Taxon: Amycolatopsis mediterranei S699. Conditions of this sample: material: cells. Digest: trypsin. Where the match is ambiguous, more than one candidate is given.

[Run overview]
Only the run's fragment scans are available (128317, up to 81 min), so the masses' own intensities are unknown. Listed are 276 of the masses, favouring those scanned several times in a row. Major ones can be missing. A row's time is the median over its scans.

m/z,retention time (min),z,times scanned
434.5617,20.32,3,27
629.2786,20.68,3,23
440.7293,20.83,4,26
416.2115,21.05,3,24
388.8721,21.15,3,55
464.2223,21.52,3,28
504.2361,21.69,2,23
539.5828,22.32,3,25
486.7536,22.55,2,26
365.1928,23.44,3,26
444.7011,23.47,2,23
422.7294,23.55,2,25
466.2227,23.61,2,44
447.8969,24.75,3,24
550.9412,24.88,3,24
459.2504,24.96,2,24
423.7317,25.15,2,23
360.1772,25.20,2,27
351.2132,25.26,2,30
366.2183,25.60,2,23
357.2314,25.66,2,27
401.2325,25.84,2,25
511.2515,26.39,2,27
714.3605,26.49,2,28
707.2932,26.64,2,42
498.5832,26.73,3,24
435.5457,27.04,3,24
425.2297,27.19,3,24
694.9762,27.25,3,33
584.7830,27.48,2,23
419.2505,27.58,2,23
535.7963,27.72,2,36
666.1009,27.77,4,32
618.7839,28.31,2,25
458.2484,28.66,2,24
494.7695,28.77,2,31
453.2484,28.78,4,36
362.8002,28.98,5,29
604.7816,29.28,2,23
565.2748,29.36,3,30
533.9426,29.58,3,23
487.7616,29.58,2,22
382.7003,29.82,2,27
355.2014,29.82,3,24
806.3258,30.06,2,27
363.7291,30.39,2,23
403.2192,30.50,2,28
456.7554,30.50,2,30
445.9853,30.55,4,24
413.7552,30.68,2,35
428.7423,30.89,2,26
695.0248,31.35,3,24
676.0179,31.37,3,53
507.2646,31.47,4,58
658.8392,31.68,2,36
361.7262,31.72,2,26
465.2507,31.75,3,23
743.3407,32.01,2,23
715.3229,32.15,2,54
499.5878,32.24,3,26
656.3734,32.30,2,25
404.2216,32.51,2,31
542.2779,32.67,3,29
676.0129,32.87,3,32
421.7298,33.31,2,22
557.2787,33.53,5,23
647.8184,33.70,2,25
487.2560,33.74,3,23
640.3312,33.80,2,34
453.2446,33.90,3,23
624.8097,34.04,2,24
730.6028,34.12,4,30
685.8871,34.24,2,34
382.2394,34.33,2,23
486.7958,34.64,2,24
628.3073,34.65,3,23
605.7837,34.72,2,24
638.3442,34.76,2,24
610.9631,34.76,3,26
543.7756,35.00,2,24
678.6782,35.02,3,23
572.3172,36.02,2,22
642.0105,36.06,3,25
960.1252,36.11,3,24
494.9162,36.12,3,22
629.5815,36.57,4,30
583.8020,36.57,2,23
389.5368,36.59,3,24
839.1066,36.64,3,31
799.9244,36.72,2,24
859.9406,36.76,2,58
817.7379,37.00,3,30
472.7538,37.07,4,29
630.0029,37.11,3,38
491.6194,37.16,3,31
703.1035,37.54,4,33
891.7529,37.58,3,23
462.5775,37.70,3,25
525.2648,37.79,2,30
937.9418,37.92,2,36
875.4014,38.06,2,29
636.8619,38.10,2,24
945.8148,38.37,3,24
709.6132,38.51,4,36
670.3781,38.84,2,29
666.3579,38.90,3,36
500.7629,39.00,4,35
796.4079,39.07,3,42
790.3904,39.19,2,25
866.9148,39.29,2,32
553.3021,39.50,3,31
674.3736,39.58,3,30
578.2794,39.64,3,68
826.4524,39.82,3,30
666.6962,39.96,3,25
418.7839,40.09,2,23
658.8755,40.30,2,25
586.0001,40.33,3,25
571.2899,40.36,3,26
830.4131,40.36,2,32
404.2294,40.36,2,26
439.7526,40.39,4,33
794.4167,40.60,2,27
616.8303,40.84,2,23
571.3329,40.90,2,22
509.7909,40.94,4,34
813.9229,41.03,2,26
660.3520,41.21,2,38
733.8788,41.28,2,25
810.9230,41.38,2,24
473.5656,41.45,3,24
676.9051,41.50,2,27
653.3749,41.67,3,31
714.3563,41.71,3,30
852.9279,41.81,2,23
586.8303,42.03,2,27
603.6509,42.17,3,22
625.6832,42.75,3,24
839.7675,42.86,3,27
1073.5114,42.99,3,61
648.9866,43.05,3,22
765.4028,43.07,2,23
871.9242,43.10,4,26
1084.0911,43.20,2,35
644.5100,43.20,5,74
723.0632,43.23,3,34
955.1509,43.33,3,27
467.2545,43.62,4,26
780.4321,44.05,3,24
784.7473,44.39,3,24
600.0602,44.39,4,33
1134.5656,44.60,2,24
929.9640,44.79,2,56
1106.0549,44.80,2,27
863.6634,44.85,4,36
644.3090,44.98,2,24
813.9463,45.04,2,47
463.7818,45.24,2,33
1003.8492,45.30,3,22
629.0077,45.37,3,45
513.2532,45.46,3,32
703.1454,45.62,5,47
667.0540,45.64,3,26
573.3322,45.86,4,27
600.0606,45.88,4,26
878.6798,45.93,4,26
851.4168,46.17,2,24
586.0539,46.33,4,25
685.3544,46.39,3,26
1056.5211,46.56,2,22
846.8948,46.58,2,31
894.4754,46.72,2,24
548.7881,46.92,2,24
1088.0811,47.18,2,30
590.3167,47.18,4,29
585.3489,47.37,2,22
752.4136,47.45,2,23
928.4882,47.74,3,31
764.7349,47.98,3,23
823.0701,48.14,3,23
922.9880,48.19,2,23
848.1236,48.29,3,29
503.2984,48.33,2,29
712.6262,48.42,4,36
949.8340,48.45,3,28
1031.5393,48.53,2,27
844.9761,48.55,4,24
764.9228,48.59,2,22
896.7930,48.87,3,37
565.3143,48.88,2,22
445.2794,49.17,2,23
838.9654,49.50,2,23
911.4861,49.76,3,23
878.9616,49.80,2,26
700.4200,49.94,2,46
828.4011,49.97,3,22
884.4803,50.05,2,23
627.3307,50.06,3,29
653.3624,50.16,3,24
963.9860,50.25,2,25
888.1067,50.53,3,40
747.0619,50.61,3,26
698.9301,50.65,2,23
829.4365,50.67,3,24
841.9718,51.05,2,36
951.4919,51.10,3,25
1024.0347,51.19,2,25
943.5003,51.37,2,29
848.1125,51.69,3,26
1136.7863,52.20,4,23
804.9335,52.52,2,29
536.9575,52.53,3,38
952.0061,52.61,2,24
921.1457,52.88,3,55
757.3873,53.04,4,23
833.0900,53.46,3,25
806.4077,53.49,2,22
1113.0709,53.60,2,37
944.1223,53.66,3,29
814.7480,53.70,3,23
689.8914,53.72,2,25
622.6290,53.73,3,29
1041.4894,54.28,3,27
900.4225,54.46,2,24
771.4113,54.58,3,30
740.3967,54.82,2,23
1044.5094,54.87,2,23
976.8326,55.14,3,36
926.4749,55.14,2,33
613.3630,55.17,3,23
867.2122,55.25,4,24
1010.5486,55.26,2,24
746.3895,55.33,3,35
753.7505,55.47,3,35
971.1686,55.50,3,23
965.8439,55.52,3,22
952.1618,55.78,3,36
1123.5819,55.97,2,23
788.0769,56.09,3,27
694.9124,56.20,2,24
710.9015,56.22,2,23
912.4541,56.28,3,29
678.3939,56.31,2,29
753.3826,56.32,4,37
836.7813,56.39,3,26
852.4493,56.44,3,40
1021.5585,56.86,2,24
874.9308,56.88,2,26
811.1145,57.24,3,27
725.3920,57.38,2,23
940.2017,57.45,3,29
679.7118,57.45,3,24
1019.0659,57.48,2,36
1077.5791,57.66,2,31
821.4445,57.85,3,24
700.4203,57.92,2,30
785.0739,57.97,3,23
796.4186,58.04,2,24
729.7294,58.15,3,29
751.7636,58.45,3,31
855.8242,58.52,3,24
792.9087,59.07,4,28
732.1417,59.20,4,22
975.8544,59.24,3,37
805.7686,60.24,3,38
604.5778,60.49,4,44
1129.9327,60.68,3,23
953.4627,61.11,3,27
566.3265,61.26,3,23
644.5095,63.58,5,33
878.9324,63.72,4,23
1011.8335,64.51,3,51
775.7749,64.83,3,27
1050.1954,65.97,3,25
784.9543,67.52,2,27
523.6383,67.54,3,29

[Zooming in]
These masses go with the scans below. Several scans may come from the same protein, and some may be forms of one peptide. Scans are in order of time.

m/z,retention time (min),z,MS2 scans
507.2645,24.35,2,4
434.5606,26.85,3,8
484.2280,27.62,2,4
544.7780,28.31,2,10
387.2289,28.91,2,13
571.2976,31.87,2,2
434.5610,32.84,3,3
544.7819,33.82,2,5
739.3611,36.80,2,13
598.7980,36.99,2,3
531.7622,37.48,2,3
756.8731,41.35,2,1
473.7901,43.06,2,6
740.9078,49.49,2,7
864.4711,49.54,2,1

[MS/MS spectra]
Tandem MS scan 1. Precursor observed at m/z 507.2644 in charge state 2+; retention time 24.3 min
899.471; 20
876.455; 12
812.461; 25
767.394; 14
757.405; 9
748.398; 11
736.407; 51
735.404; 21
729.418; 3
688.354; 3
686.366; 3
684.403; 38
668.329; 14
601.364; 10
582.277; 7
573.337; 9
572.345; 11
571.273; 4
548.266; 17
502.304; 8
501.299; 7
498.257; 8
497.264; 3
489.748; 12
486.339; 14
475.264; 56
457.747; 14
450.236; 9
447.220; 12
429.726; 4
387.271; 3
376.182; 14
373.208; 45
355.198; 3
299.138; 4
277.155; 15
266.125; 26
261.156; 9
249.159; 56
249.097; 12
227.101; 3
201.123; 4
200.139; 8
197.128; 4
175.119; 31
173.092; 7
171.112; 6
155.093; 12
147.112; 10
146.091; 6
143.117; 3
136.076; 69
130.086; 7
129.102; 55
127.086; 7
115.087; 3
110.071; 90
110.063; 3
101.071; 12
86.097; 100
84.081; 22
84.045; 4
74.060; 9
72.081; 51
Candidates, best first:
1) HQM[Oxidation]DVIVR 0.99
Protein: DNA gyrase subunit A (gyrA, A0A9R0NQ08)
Marked peaks: y1 +R = 175.12, y3 +IV = 387.27, y4 +V = 486.34, y5 +D = 601.36, y6 +M[Oxidation] = 748.40, y7 +Q = 876.46, b2 +HQ = 266.13, y6-64 = 684.40, y7-64 = 812.46, y7-18(2+) = 429.73, b2-17 = 249.10, precursor-64(2+) = 475.26, precursor-18(2+) = 498.26, immonium V = 72.08, immonium Q-17 = 84.05, immonium L/I = 86.10, immonium Q = 101.07, immonium H = 110.07

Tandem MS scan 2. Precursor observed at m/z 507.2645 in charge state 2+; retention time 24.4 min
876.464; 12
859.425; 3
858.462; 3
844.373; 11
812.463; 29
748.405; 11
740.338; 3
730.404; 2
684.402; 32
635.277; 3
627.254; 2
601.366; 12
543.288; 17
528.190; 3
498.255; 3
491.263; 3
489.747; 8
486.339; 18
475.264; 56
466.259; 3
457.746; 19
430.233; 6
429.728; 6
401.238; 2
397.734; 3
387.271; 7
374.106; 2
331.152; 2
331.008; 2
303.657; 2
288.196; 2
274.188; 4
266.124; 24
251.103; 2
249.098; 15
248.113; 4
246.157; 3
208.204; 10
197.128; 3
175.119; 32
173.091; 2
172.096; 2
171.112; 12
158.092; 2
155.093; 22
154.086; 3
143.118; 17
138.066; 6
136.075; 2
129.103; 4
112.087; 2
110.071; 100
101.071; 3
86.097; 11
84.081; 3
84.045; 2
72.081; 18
The same precursor as scan 1 and at about the same time. Recurring here: scan 1's b2, y1, y3, y4, y5, y6 and y7.
Candidates, best first:
1) HQM[Oxidation]DVIVR 0.99
Protein: DNA gyrase subunit A (gyrA, A0A9R0NQ08)
Marked peaks: y1 +R = 175.12, y2 +V = 274.19, y3 +I = 387.27, y4 +V = 486.34, y5 +D = 601.37, y6 +M[Oxidation] = 748.41, y7 +Q = 876.46, b2 +HQ = 266.12, b4 +M[Oxidation]D = 528.19, b5 +V = 627.25, b6 +I = 740.34, y1-17 = 158.09, y6-64 = 684.40, y7-64 = 812.46, y7-17 = 859.43, y7-18(2+) = 429.73, b2-18 = 248.11, b2-17 = 249.10, precursor-64(2+) = 475.26, precursor-18(2+) = 498.26, immonium V = 72.08, immonium Q-17 = 84.05, immonium L/I = 86.10, immonium Q = 101.07, immonium H = 110.07, immonium R-17 = 112.09, y7-18(2+)+i = 430.23

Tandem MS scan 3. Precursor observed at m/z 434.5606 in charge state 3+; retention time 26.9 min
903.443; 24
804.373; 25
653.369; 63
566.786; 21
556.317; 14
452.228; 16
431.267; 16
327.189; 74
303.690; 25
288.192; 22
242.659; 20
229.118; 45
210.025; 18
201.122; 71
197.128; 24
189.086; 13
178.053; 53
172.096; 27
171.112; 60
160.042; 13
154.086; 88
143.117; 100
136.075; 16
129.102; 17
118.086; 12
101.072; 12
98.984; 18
Candidates, best first:
1) AVVEVEEDAKGR 0.90
Protein: DNA gyrase subunit A (gyrA, A0A9R0NQ08)
Marked peaks: y4 = 431.27, y7 +EED = 804.37, y8 +V = 903.44, y8(2+) = 452.23, b2 +AV = 171.11, a2 = 143.12

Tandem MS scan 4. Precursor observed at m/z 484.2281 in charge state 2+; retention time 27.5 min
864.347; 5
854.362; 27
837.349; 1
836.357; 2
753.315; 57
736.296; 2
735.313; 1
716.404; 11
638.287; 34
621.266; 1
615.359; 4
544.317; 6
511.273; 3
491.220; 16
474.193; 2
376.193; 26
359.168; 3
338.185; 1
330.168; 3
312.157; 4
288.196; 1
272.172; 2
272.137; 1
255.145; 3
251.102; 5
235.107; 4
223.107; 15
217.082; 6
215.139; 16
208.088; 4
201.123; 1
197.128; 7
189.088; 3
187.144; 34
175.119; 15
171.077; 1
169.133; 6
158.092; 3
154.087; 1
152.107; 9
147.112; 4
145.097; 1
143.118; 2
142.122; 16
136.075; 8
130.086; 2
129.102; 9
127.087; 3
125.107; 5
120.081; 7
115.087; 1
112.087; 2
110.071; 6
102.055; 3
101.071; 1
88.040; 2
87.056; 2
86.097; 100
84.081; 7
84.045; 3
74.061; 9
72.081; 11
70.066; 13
Candidates, best first:
1) LTDFDSNR 0.99
Protein: DNA gyrase subunit A (gyrA, A0A9R0NQ08)
Marked peaks: y1 +R = 175.12, y3 +SN = 376.19, y4 +D = 491.22, y5 +F = 638.29, y6 +D = 753.32, y7 +T = 854.36, b2 +LT = 215.14, b3 +D = 330.17, y1-17 = 158.09, y2-17 = 272.14, y3-17 = 359.17, y4-17 = 474.19, y5-17 = 621.27, y7-18 = 836.36, b2-18 = 197.13, b3-18 = 312.16, a2 = 187.14, TD-28 internal = 189.09, TD internal = 217.08, immonium T = 74.06, immonium L/I = 86.10, immonium N = 87.06, immonium D = 88.04, immonium R-17 = 112.09, immonium F = 120.08

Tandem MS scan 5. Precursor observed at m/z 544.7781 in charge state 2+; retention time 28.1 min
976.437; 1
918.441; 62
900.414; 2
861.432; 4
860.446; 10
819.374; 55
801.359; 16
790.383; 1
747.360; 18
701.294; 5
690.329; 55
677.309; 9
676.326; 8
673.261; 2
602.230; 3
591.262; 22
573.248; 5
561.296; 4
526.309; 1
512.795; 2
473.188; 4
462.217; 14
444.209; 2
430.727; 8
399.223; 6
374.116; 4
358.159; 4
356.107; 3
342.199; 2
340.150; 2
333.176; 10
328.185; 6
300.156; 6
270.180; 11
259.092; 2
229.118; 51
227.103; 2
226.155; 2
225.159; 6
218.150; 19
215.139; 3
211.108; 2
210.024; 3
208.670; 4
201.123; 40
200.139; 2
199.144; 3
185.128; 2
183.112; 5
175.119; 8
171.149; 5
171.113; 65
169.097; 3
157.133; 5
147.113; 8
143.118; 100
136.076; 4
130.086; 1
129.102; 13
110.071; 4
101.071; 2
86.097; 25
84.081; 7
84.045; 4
Compared with scan 3, the neutral mass is about 213.12 Da lighter. Recurring here: that scan's b2. Shifted by that mass: that scan's y4 to 218.15 (y2 here), y7 to 591.26 (y5 here), y8 to 690.33 (y6 here).
Candidates, best first:
1) AVVEVEEDAK 0.99
Protein: DNA gyrase subunit A (gyrA, A0A9R0NQ08)
Marked peaks: y1 +K = 147.11, y2 +A = 218.15, y3 +D = 333.18, y4 +E = 462.22, y5 +E = 591.26, y6 +V = 690.33, y7 +E = 819.37, y8 +V = 918.44, b2 +AV = 171.11, b3 +V = 270.18, b4 +E = 399.22, y1-18 = 129.10, y1-17 = 130.09, y2-18 = 200.14, y2-17 = 201.12, y4-18 = 444.21, y5-18 = 573.25, y7-18 = 801.36, a2 = 143.12, VV-28 internal = 171.15, VV internal = 199.14, VE-18 internal = 211.11, VE internal = 229.12, EE internal = 259.09, VVE internal = 328.19, EVE-18 internal = 340.15, EED-18 internal = 356.11, EVE internal = 358.16, EED internal = 374.12, VEED internal = 473.19, immonium E-18 = 84.05, immonium K-17 = 84.08

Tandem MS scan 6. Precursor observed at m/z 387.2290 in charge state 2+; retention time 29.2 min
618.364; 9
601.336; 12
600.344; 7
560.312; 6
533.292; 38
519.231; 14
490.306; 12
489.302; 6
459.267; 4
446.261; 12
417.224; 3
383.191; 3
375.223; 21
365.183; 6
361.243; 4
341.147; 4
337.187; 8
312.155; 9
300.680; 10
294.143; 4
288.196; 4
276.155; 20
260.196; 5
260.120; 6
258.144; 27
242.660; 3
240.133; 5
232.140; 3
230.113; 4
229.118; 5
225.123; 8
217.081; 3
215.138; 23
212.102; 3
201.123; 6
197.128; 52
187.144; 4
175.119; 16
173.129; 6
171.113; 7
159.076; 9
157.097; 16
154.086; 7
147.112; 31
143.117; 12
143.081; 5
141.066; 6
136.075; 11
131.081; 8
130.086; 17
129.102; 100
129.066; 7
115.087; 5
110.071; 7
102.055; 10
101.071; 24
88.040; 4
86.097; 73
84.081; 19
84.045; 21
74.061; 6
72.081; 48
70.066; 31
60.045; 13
Candidates, best first:
1) GVQGATLK 0.95
Protein: DNA gyrase subunit A (gyrA, A0A9R0NQ08)
Marked peaks: y1 +K = 147.11, y2 +L = 260.20, y3 +T = 361.24, y5 +GA = 489.30, b2 +GV = 157.10, y1-17 = 130.09, a2 = 129.10, GAT-18 internal = 212.10, GAT internal = 230.11, immonium V = 72.08, immonium T = 74.06, immonium Q-17 = 84.05, immonium K-17 = 84.08, immonium L/I = 86.10, immonium Q = 101.07

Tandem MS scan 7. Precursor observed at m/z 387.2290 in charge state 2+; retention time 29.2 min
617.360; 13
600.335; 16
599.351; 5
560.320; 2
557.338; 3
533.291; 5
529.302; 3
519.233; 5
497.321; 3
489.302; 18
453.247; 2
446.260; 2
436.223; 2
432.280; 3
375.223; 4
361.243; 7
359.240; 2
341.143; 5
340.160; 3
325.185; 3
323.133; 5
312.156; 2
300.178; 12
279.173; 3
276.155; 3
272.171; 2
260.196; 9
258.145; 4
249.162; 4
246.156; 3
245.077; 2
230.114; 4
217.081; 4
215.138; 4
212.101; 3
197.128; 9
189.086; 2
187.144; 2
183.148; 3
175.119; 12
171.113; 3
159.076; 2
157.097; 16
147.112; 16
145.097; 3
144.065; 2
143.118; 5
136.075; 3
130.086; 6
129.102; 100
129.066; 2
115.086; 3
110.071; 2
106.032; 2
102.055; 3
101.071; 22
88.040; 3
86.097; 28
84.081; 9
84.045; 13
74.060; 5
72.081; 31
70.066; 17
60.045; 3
Same precursor as scan 6 and at about the same time. The peaks in common include that scan's b2, y1, y2, y3 and y5.
Candidates, best first:
1) GVQGATLK 0.99
Protein: DNA gyrase subunit A (gyrA, A0A9R0NQ08)
Marked peaks: y1 +K = 147.11, y2 +L = 260.20, y3 +T = 361.24, y4 +A = 432.28, y5 +G = 489.30, y6 +Q = 617.36, b2 +GV = 157.10, y1-17 = 130.09, y6-18 = 599.35, y6-17 = 600.34, y6-18(2+) = 300.18, a2 = 129.10, GA internal = 129.07, TL-28 internal = 187.14, TL-18 internal = 197.13, GAT-18 internal = 212.10, TL internal = 215.14, GAT internal = 230.11, immonium V = 72.08, immonium T = 74.06, immonium Q-17 = 84.05, immonium K-17 = 84.08, immonium L/I = 86.10, immonium Q = 101.07

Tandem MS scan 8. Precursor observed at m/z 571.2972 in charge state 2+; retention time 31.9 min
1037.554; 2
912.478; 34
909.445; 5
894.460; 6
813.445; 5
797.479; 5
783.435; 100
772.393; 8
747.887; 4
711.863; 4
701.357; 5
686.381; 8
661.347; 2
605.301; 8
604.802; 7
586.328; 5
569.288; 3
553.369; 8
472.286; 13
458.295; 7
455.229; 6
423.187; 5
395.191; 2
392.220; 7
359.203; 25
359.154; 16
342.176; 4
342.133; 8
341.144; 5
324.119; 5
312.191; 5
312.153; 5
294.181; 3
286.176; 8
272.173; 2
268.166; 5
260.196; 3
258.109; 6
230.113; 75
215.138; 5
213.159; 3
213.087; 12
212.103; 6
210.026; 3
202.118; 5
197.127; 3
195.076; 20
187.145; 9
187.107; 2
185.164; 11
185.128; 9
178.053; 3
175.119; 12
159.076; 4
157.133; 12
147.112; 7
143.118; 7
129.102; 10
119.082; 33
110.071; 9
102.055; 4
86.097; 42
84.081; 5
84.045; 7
Candidates, best first:
1) TQEPDVLPSR 0.99
Protein: DNA gyrase subunit A (gyrA, A0A9R0NQ08)
Marked peaks: y1 +R = 175.12, y3 +PS = 359.20, y4 +L = 472.29, y6 +DV = 686.38, y7 +P = 783.44, y7(2+) = 392.22, y8 +E = 912.48, b2 +TQ = 230.11, b3 +E = 359.15, y3-17 = 342.18, y8-18 = 894.46, b2-18 = 212.10, b2-17 = 213.09, b3-18 = 341.14, b3-17 = 342.13, a2 = 202.12, VL-28 internal = 185.16, VL internal = 213.16, QE internal = 258.11, PDV internal = 312.15, immonium E-18 = 84.05, immonium L/I = 86.10, immonium E = 102.06

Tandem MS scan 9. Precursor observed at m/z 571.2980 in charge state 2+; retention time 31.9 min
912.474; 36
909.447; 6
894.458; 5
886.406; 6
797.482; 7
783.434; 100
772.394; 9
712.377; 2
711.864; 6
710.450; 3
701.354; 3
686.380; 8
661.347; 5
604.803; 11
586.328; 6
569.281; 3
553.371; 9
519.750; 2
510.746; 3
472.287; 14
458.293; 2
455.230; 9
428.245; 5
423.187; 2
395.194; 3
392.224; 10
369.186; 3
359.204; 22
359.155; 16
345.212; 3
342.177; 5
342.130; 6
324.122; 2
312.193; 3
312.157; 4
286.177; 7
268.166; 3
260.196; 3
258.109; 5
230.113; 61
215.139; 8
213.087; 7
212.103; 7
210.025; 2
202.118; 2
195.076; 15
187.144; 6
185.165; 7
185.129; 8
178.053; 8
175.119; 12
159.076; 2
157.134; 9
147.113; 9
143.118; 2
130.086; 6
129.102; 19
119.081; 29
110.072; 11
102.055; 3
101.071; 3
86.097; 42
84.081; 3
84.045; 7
Same precursor as scan 8 and at about the same time. Shared peaks include that scan's b3, y1, y3, y4, y6, y7, y7(2+) and y8.
Candidates, best first:
1) TQEPDVLPSR 0.99
Protein: DNA gyrase subunit A (gyrA, A0A9R0NQ08)
Marked peaks: y1 +R = 175.12, y3 +PS = 359.20, y4 +L = 472.29, y6 +DV = 686.38, y7 +P = 783.43, y7(2+) = 392.22, y8 +E = 912.47, b2 +TQ = 230.11, b3 +E = 359.16, y3-17 = 342.18, y8-18 = 894.46, b2-18 = 212.10, b2-17 = 213.09, b3-17 = 342.13, a2 = 202.12, QE internal = 258.11, PDV internal = 312.16, immonium E-18 = 84.05, immonium L/I = 86.10, immonium Q = 101.07, immonium E = 102.06

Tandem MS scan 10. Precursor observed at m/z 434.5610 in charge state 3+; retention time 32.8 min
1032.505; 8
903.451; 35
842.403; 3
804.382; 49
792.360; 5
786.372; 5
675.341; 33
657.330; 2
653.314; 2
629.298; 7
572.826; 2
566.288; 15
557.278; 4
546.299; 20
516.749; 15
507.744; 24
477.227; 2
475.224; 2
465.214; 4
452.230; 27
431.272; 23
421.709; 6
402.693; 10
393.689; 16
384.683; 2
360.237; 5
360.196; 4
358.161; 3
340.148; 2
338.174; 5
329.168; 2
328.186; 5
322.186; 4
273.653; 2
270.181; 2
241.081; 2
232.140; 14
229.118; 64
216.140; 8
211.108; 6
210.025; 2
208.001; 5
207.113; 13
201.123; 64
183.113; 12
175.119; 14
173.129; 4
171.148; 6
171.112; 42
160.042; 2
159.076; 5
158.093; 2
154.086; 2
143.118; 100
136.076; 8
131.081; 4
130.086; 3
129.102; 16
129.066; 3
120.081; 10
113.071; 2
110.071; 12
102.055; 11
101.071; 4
Same precursor as scan 3, but 6 min later. The peaks in common include scan 3's b2, y4, y7, y8 and y8(2+).
Candidates, best first:
1) AVVEVEEDAKGR 0.99
Protein: DNA gyrase subunit A (gyrA, A0A9R0NQ08)
Marked peaks: y1 +R = 175.12, y2 +G = 232.14, y3 +K = 360.24, y4 +A = 431.27, y4(2+) = 216.14, y5 +D = 546.30, y5(2+) = 273.65, y6 +E = 675.34, y6(2+) = 338.17, y7 +E = 804.38, y7(2+) = 402.69, y8 +V = 903.45, y8(2+) = 452.23, y9(2+) +E = 516.75, y10(2+) +V = 566.29, b2 +AV = 171.11, b3 +V = 270.18, y1-17 = 158.09, y6-18 = 657.33, y6-18(2+) = 329.17, y7-18 = 786.37, y7-18(2+) = 393.69, y9-18(2+) = 507.74, y10-18(2+) = 557.28, a2 = 143.12, VE-28 internal = 201.12, VE-18 internal = 211.11, VE internal = 229.12, VVE internal = 328.19, EVE-18 internal = 340.15, EVE internal = 358.16, immonium E = 102.06

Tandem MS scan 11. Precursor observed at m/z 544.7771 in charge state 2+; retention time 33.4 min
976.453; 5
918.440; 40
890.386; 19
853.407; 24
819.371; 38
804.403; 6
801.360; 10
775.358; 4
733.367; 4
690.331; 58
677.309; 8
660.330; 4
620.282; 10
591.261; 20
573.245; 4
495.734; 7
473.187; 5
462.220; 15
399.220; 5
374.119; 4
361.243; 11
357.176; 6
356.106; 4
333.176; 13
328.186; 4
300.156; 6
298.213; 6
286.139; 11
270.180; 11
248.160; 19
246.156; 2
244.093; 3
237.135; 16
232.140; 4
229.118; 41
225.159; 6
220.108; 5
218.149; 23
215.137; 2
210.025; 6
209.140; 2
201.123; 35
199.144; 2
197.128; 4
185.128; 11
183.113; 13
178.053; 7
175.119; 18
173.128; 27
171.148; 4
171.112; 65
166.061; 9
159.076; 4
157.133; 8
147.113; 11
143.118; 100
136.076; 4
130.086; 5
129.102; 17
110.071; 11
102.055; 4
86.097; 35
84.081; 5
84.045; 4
The same precursor as scan 5, but 5 min later. Recurring here: that scan's y1, y2, y3, y4, y5, y6, y7 and y8.
Candidates, best first:
1) AVVEVEEDAK 0.99
Protein: DNA gyrase subunit A (gyrA, A0A9R0NQ08)
Marked peaks: y1 +K = 147.11, y2 +A = 218.15, y3 +D = 333.18, y4 +E = 462.22, y5 +E = 591.26, y6 +V = 690.33, y7 +E = 819.37, y8 +V = 918.44, b2 +AV = 171.11, b3 +V = 270.18, b4 +E = 399.22, y1-18 = 129.10, y1-17 = 130.09, y2-17 = 201.12, y5-18 = 573.25, y7-18 = 801.36, a2 = 143.12, VV-28 internal = 171.15, VV internal = 199.14, VE internal = 229.12, VVE internal = 328.19, EED-18 internal = 356.11, EED internal = 374.12, VEED internal = 473.19, immonium E-18 = 84.05, immonium K-17 = 84.08, immonium E = 102.06

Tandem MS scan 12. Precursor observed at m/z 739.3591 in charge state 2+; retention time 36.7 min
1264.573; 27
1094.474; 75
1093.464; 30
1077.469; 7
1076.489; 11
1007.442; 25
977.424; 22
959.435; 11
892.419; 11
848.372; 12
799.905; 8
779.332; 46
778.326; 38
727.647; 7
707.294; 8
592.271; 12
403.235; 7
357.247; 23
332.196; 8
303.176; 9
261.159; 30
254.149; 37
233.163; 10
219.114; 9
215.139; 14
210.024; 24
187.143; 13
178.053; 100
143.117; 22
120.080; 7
Candidates, best first:
1) LTGISDIADESNSR 0.90
Protein: DNA gyrase subunit A (gyrA, A0A9R0NQ08)
Marked peaks: y5 = 592.27, y6 +D = 707.29, y7 +A = 778.33, y10 +SDI = 1093.46, b2 +LT = 215.14, b3-18 = 254.15, a2 = 187.14

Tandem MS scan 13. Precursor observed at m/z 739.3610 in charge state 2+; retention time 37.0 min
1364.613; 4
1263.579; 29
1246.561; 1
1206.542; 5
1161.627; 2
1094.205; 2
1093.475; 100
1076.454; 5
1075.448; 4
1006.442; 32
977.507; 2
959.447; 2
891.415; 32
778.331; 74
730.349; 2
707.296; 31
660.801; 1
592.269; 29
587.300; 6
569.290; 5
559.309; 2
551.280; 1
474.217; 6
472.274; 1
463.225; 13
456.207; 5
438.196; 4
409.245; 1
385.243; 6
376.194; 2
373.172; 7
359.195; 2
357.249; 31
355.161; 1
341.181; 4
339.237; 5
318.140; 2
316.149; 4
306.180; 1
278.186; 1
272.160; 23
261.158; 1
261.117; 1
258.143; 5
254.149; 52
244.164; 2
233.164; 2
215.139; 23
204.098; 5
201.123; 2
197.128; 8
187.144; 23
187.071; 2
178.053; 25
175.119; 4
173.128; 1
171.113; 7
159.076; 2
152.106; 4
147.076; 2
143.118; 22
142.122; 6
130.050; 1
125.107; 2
The same precursor as scan 12 and at about the same time. The peaks in common include that scan's b2, y5, y6, y7 and y10.
Candidates, best first:
1) LTGISDIADESNSR 0.99
Protein: DNA gyrase subunit A (gyrA, A0A9R0NQ08)
Marked peaks: y1 +R = 175.12, y3 +NS = 376.19, y4 +S = 463.23, y5 +E = 592.27, y6 +D = 707.30, y7 +A = 778.33, y8 +I = 891.42, y9 +D = 1006.44, y10 +S = 1093.48, y12 +GI = 1263.58, b2 +LT = 215.14, b3 +G = 272.16, b4 +I = 385.24, b5 +S = 472.27, b6 +D = 587.30, y10-17 = 1076.45, y12-17 = 1246.56, b2-18 = 197.13, b3-18 = 254.15, b6-18 = 569.29, a2 = 187.14, a3 = 244.16, a4 = 357.25, a6 = 559.31, precursor-18(2+) = 730.35, GI-28 internal = 143.12, TG internal = 159.08, GI internal = 171.11, IS-28 internal = 173.13, AD internal = 187.07, IS internal = 201.12, GIS internal = 258.14, ISD internal = 316.15, GISD internal = 373.17

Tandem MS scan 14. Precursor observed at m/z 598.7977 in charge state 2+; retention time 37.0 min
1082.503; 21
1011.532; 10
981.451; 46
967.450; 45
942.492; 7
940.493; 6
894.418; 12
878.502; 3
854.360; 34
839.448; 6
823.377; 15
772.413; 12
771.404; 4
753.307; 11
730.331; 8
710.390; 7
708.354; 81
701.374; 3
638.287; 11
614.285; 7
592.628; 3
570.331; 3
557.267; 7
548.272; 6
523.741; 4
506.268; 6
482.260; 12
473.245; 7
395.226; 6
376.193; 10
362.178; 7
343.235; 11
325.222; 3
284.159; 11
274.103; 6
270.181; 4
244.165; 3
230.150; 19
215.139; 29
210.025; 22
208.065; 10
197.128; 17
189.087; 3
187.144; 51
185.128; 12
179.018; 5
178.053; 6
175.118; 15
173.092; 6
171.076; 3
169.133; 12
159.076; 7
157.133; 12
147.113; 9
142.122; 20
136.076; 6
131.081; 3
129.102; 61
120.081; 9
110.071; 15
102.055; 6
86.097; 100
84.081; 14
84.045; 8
Against scan 4, this peptide measures about 229.14 Da heavier. Shared peaks include that scan's y1, y3, y5, y6 and y7.
Candidates, best first:
1) TKLTDFDSNR 0.98
Protein: DNA gyrase subunit A (gyrA, A0A9R0NQ08)
Marked peaks: y1 +R = 175.12, y3 +SN = 376.19, y5 +FD = 638.29, y6 +D = 753.31, y7 +T = 854.36, y8 +L = 967.45, y9(2+) +K = 548.27, b2 +TK = 230.15, b3 +L = 343.24, b3-18 = 325.22, immonium K-17 = 84.08, immonium L/I = 86.10, immonium F = 120.08
Another precursor seems to contribute: ITSADPESTFK (2+), giving y1 = 147.11, b2 = 215.14, y3 = 395.23, y4 = 482.26, y6 = 708.35, y7 = 823.38, y8 = 894.42, y9 = 981.45, y10 = 1082.50

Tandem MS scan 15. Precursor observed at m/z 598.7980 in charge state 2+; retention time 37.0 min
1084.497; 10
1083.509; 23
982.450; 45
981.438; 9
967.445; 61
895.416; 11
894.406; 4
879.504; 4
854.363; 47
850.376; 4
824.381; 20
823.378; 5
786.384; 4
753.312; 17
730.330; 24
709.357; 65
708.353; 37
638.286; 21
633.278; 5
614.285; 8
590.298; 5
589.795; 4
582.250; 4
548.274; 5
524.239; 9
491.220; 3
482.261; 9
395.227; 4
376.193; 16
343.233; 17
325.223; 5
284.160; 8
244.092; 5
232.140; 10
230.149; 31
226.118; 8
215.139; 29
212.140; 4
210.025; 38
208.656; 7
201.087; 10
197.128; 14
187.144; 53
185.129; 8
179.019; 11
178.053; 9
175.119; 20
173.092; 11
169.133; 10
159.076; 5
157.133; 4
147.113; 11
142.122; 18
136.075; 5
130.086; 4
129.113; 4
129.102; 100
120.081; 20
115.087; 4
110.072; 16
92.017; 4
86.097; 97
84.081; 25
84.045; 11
Same precursor as scan 14 and at about the same time. Recurring here: scan 14's b3, y1, y3, y5, y6, y7, y8 and y9(2+).
Candidates, best first:
1) TKLTDFDSNR 0.99
Protein: DNA gyrase subunit A (gyrA, A0A9R0NQ08)
Marked peaks: y1 +R = 175.12, y3 +SN = 376.19, y4 +D = 491.22, y5 +F = 638.29, y6 +D = 753.31, y7 +T = 854.36, y8 +L = 967.45, y9(2+) +K = 548.27, b2 +TK = 230.15, b3 +L = 343.23, b2-18 = 212.14, b3-18 = 325.22, precursor-18(2+) = 589.80, immonium K-17 = 84.08, immonium L/I = 86.10, immonium F = 120.08, immonium R = 129.11, precursor-18(2+)+i = 590.30

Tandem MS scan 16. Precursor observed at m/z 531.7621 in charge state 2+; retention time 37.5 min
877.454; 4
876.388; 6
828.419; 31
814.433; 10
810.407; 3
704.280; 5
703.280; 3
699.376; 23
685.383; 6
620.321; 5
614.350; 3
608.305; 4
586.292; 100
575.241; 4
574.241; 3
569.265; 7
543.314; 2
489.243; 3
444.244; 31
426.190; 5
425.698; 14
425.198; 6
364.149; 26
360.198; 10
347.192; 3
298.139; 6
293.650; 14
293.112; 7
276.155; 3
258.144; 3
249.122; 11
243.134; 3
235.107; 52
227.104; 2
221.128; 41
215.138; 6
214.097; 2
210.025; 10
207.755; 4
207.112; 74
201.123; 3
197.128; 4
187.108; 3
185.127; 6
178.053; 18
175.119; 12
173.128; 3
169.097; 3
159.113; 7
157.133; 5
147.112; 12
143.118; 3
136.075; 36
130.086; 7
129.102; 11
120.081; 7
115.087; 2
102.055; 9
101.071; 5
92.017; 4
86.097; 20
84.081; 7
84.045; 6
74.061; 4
Candidates, best first:
1) AYELPEANR 0.90
Protein: DNA gyrase subunit A (gyrA, A0A9R0NQ08)
Marked peaks: y1 +R = 175.12, y3 +AN = 360.20, y4 +E = 489.24, y5 +P = 586.29, y5(2+) = 293.65, y6 +L = 699.38, y7 +E = 828.42, b2 +AY = 235.11, b3 +E = 364.15, y5-17 = 569.27, y7-18 = 810.41, a2 = 207.11, EL-28 internal = 215.14, PE internal = 227.10, EL internal = 243.13, YE internal = 293.11, PEA internal = 298.14, immonium E-18 = 84.05, immonium L/I = 86.10, immonium E = 102.06, immonium Y = 136.08

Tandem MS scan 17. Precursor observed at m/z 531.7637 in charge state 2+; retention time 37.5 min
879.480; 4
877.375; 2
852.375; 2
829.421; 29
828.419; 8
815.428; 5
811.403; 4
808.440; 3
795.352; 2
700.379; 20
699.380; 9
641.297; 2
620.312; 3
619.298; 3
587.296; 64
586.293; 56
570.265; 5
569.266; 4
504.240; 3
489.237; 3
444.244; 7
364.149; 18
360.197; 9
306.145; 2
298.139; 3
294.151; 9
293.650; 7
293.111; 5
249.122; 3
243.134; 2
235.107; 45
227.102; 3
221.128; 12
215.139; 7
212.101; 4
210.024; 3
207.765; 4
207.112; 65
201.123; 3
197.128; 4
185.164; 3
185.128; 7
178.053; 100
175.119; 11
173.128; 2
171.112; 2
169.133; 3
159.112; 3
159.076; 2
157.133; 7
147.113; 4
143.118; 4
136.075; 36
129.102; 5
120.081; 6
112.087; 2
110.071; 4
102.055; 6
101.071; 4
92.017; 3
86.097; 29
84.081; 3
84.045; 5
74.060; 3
Same precursor as scan 16 and at about the same time. Shared peaks include scan 16's b3, y1, y3, y4, y5, y5(2+), y6 and y7.
Candidates, best first:
1) AYELPEANR 0.99
Protein: DNA gyrase subunit A (gyrA, A0A9R0NQ08)
Marked peaks: y1 +R = 175.12, y3 +AN = 360.20, y4 +E = 489.24, y5 +P = 586.29, y5(2+) = 293.65, y6 +L = 699.38, y7 +E = 828.42, b2 +AY = 235.11, b3 +E = 364.15, y5-17 = 569.27, a2 = 207.11, EL-28 internal = 215.14, PE internal = 227.10, EL internal = 243.13, YE internal = 293.11, PEA internal = 298.14, immonium E-18 = 84.05, immonium L/I = 86.10, immonium E = 102.06, immonium R-17 = 112.09, immonium Y = 136.08

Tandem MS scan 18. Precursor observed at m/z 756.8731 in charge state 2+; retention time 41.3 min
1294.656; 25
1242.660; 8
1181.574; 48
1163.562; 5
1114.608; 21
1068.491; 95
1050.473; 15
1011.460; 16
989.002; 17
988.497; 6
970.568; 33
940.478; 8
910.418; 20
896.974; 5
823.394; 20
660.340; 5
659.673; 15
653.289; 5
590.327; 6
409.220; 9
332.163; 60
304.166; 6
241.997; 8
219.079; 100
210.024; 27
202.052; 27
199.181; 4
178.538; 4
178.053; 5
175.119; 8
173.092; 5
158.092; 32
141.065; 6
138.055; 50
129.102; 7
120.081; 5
Candidates, best first:
1) AM[Oxidation]ILGTSGIEDAYR 0.99
Protein: DNA gyrase subunit A (gyrA, A0A9R0NQ08)
Marked peaks: y1 +R = 175.12, y3 +AY = 409.22, y5 +ED = 653.29, y7 +GI = 823.39, y8 +S = 910.42, y9 +T = 1011.46, y10 +G = 1068.49, y11 +L = 1181.57, y12 +I = 1294.66, b2 +AM[Oxidation] = 219.08, b3 +I = 332.16, y1-17 = 158.09, y10-18 = 1050.47, y11-18 = 1163.56, a3 = 304.17

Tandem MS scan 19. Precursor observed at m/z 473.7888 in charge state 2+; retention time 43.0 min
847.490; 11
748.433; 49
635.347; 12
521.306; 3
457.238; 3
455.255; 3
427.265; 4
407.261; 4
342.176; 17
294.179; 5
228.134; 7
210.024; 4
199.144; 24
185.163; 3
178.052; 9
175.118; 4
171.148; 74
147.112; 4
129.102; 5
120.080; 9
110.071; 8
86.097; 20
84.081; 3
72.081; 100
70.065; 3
Candidates, best first:
1) VVLNNLFK 0.99
Protein: DNA gyrase subunit A (gyrA, A0A9R0NQ08)
Marked peaks: y1 +K = 147.11, y2 +F = 294.18, y3 +L = 407.26, y4 +N = 521.31, y5 +N = 635.35, y6 +L = 748.43, y7 +V = 847.49, b2 +VV = 199.14, y1-18 = 129.10, a2 = 171.15, LN internal = 228.13, LNN internal = 342.18, immonium V = 72.08, immonium K-17 = 84.08, immonium L/I = 86.10, immonium F = 120.08

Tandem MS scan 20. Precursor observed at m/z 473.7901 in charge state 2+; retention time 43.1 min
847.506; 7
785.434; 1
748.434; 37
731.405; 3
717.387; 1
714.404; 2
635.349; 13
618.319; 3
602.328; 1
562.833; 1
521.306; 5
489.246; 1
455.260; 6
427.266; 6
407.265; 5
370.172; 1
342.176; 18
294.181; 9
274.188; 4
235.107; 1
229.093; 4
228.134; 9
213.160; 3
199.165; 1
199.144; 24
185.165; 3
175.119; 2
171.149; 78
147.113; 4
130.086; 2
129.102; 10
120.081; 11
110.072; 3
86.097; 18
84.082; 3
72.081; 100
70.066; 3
The same precursor as scan 19 and at about the same time. Shared peaks include that scan's b2, y1, y2, y3, y4, y5, y6 and y7.
Candidates, best first:
1) VVLNNLFK 0.99
Protein: DNA gyrase subunit A (gyrA, A0A9R0NQ08)
Marked peaks: y1 +K = 147.11, y2 +F = 294.18, y3 +L = 407.27, y4 +N = 521.31, y5 +N = 635.35, y6 +L = 748.43, y7 +V = 847.51, b2 +VV = 199.14, y1-18 = 129.10, y1-17 = 130.09, y5-17 = 618.32, y6-17 = 731.41, a2 = 171.15, VL-28 internal = 185.17, VL internal = 213.16, LN internal = 228.13, NN internal = 229.09, LNN internal = 342.18, LNNL internal = 455.26, NNLF internal = 489.25, immonium V = 72.08, immonium K-17 = 84.08, immonium L/I = 86.10, immonium F = 120.08

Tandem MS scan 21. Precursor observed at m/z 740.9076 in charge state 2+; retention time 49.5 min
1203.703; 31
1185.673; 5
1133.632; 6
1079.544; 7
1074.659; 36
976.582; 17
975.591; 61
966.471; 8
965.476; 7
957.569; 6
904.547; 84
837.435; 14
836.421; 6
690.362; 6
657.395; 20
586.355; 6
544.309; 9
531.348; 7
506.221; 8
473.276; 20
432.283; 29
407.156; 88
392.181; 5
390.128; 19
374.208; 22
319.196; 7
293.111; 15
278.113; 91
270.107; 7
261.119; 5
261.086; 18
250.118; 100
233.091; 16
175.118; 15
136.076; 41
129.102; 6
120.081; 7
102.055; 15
Candidates, best first:
1) NYEVAPYLVLATK 0.99
Protein: DNA gyrase subunit A (gyrA, A0A9R0NQ08)
Marked peaks: y3 +ATK = 319.20, y4 +L = 432.28, y5 +V = 531.35, y8 +PYL = 904.55, y9 +A = 975.59, y10 +V = 1074.66, y11 +E = 1203.70, b2 +NY = 278.11, b3 +E = 407.16, b4 +V = 506.22, y1-18 = 129.10, y9-18 = 957.57, y11-18 = 1185.67, b2-17 = 261.09, b3-17 = 390.13, a2 = 250.12, YE internal = 293.11, PYL internal = 374.21, YEV internal = 392.18, PYLV internal = 473.28, PYLVL internal = 586.36, PYLVLA internal = 657.40, immonium E = 102.06, immonium Y = 136.08

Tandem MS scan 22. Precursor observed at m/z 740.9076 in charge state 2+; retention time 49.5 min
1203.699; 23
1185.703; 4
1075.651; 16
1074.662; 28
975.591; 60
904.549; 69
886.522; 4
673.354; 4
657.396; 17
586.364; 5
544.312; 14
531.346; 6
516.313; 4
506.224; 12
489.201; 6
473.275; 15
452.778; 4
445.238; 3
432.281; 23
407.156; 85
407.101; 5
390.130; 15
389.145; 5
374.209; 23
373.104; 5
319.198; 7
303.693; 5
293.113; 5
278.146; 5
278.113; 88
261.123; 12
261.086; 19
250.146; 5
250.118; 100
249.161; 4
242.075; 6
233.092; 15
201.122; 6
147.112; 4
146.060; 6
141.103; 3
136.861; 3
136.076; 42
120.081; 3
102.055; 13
Same precursor as scan 21 and at about the same time. The peaks in common include scan 21's b4, y3, y4, y5, y8, y9, y10 and y11.
Candidates, best first:
1) NYEVAPYLVLATK 0.99
Protein: DNA gyrase subunit A (gyrA, A0A9R0NQ08)
Marked peaks: y1 +K = 147.11, y3 +AT = 319.20, y4 +L = 432.28, y5 +V = 531.35, y8 +PYL = 904.55, y8(2+) = 452.78, y9 +A = 975.59, y10 +V = 1074.66, y11 +E = 1203.70, b2 +NY = 278.11, b3 +E = 407.16, b4 +V = 506.22, b2-17 = 261.09, b3-18 = 389.15, b3-17 = 390.13, b4-17 = 489.20, a2 = 250.12, PY internal = 261.12, YE internal = 293.11, PYL internal = 374.21, PYLV internal = 473.28, PYLVL internal = 586.36, PYLVLA internal = 657.40, immonium E = 102.06, immonium Y = 136.08

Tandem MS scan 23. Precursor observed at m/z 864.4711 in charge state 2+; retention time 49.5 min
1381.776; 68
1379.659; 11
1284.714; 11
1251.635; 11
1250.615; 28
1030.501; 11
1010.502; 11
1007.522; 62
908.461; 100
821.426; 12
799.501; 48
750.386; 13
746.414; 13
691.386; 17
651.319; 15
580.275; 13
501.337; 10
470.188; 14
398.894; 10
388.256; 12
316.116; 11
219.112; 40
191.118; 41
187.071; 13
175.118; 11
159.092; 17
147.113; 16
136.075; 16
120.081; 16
Candidates, best first:
1) AFQPDEQIAQVIQIK 0.99
Protein: DNA gyrase subunit A (gyrA, A0A9R0NQ08)
Marked peaks: y1 +K = 147.11, y3 +QI = 388.26, y4 +I = 501.34, y7 +AQV = 799.50, y11 = 1284.71, y12 +P = 1381.78, y12(2+) = 691.39, b2 +AF = 219.11, y13-18(2+) = 746.41, a2 = 191.12, QPDE internal = 470.19, immonium F = 120.08

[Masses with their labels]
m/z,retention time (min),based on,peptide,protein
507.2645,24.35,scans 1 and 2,HQM[Oxidation]DVIVR,gyrA
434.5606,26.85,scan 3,AVVEVEEDAKGR,gyrA
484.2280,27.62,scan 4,LTDFDSNR,gyrA
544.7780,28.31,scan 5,AVVEVEEDAK,gyrA
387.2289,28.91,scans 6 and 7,GVQGATLK,gyrA
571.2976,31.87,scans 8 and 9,TQEPDVLPSR,gyrA
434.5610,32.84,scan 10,AVVEVEEDAKGR,gyrA
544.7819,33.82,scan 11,AVVEVEEDAK,gyrA
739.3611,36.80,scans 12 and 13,LTGISDIADESNSR,gyrA
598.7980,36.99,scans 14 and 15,TKLTDFDSNR,gyrA
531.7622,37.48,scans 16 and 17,AYELPEANR,gyrA
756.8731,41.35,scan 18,AM[Oxidation]ILGTSGIEDAYR,gyrA
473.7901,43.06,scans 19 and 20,VVLNNLFK,gyrA
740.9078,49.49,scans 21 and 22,NYEVAPYLVLATK,gyrA
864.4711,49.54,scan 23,AFQPDEQIAQVIQIK,gyrA

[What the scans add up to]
- Scans 1, 2, 3, 4, 5, 6, 7, 8, 9, 10, 11, 12, 13, 14, 15, 16, 17, 18, 19, 20, 21, 22 and 23: 13 peptides of DNA gyrase subunit A (gyrA, A0A9R0NQ08). These scans cover residues 159-168, 231-244, 254-265, 295-308, 325-332, 367-374, 542-549, 580-588, 600-627 and 634-643 of its 845 residues.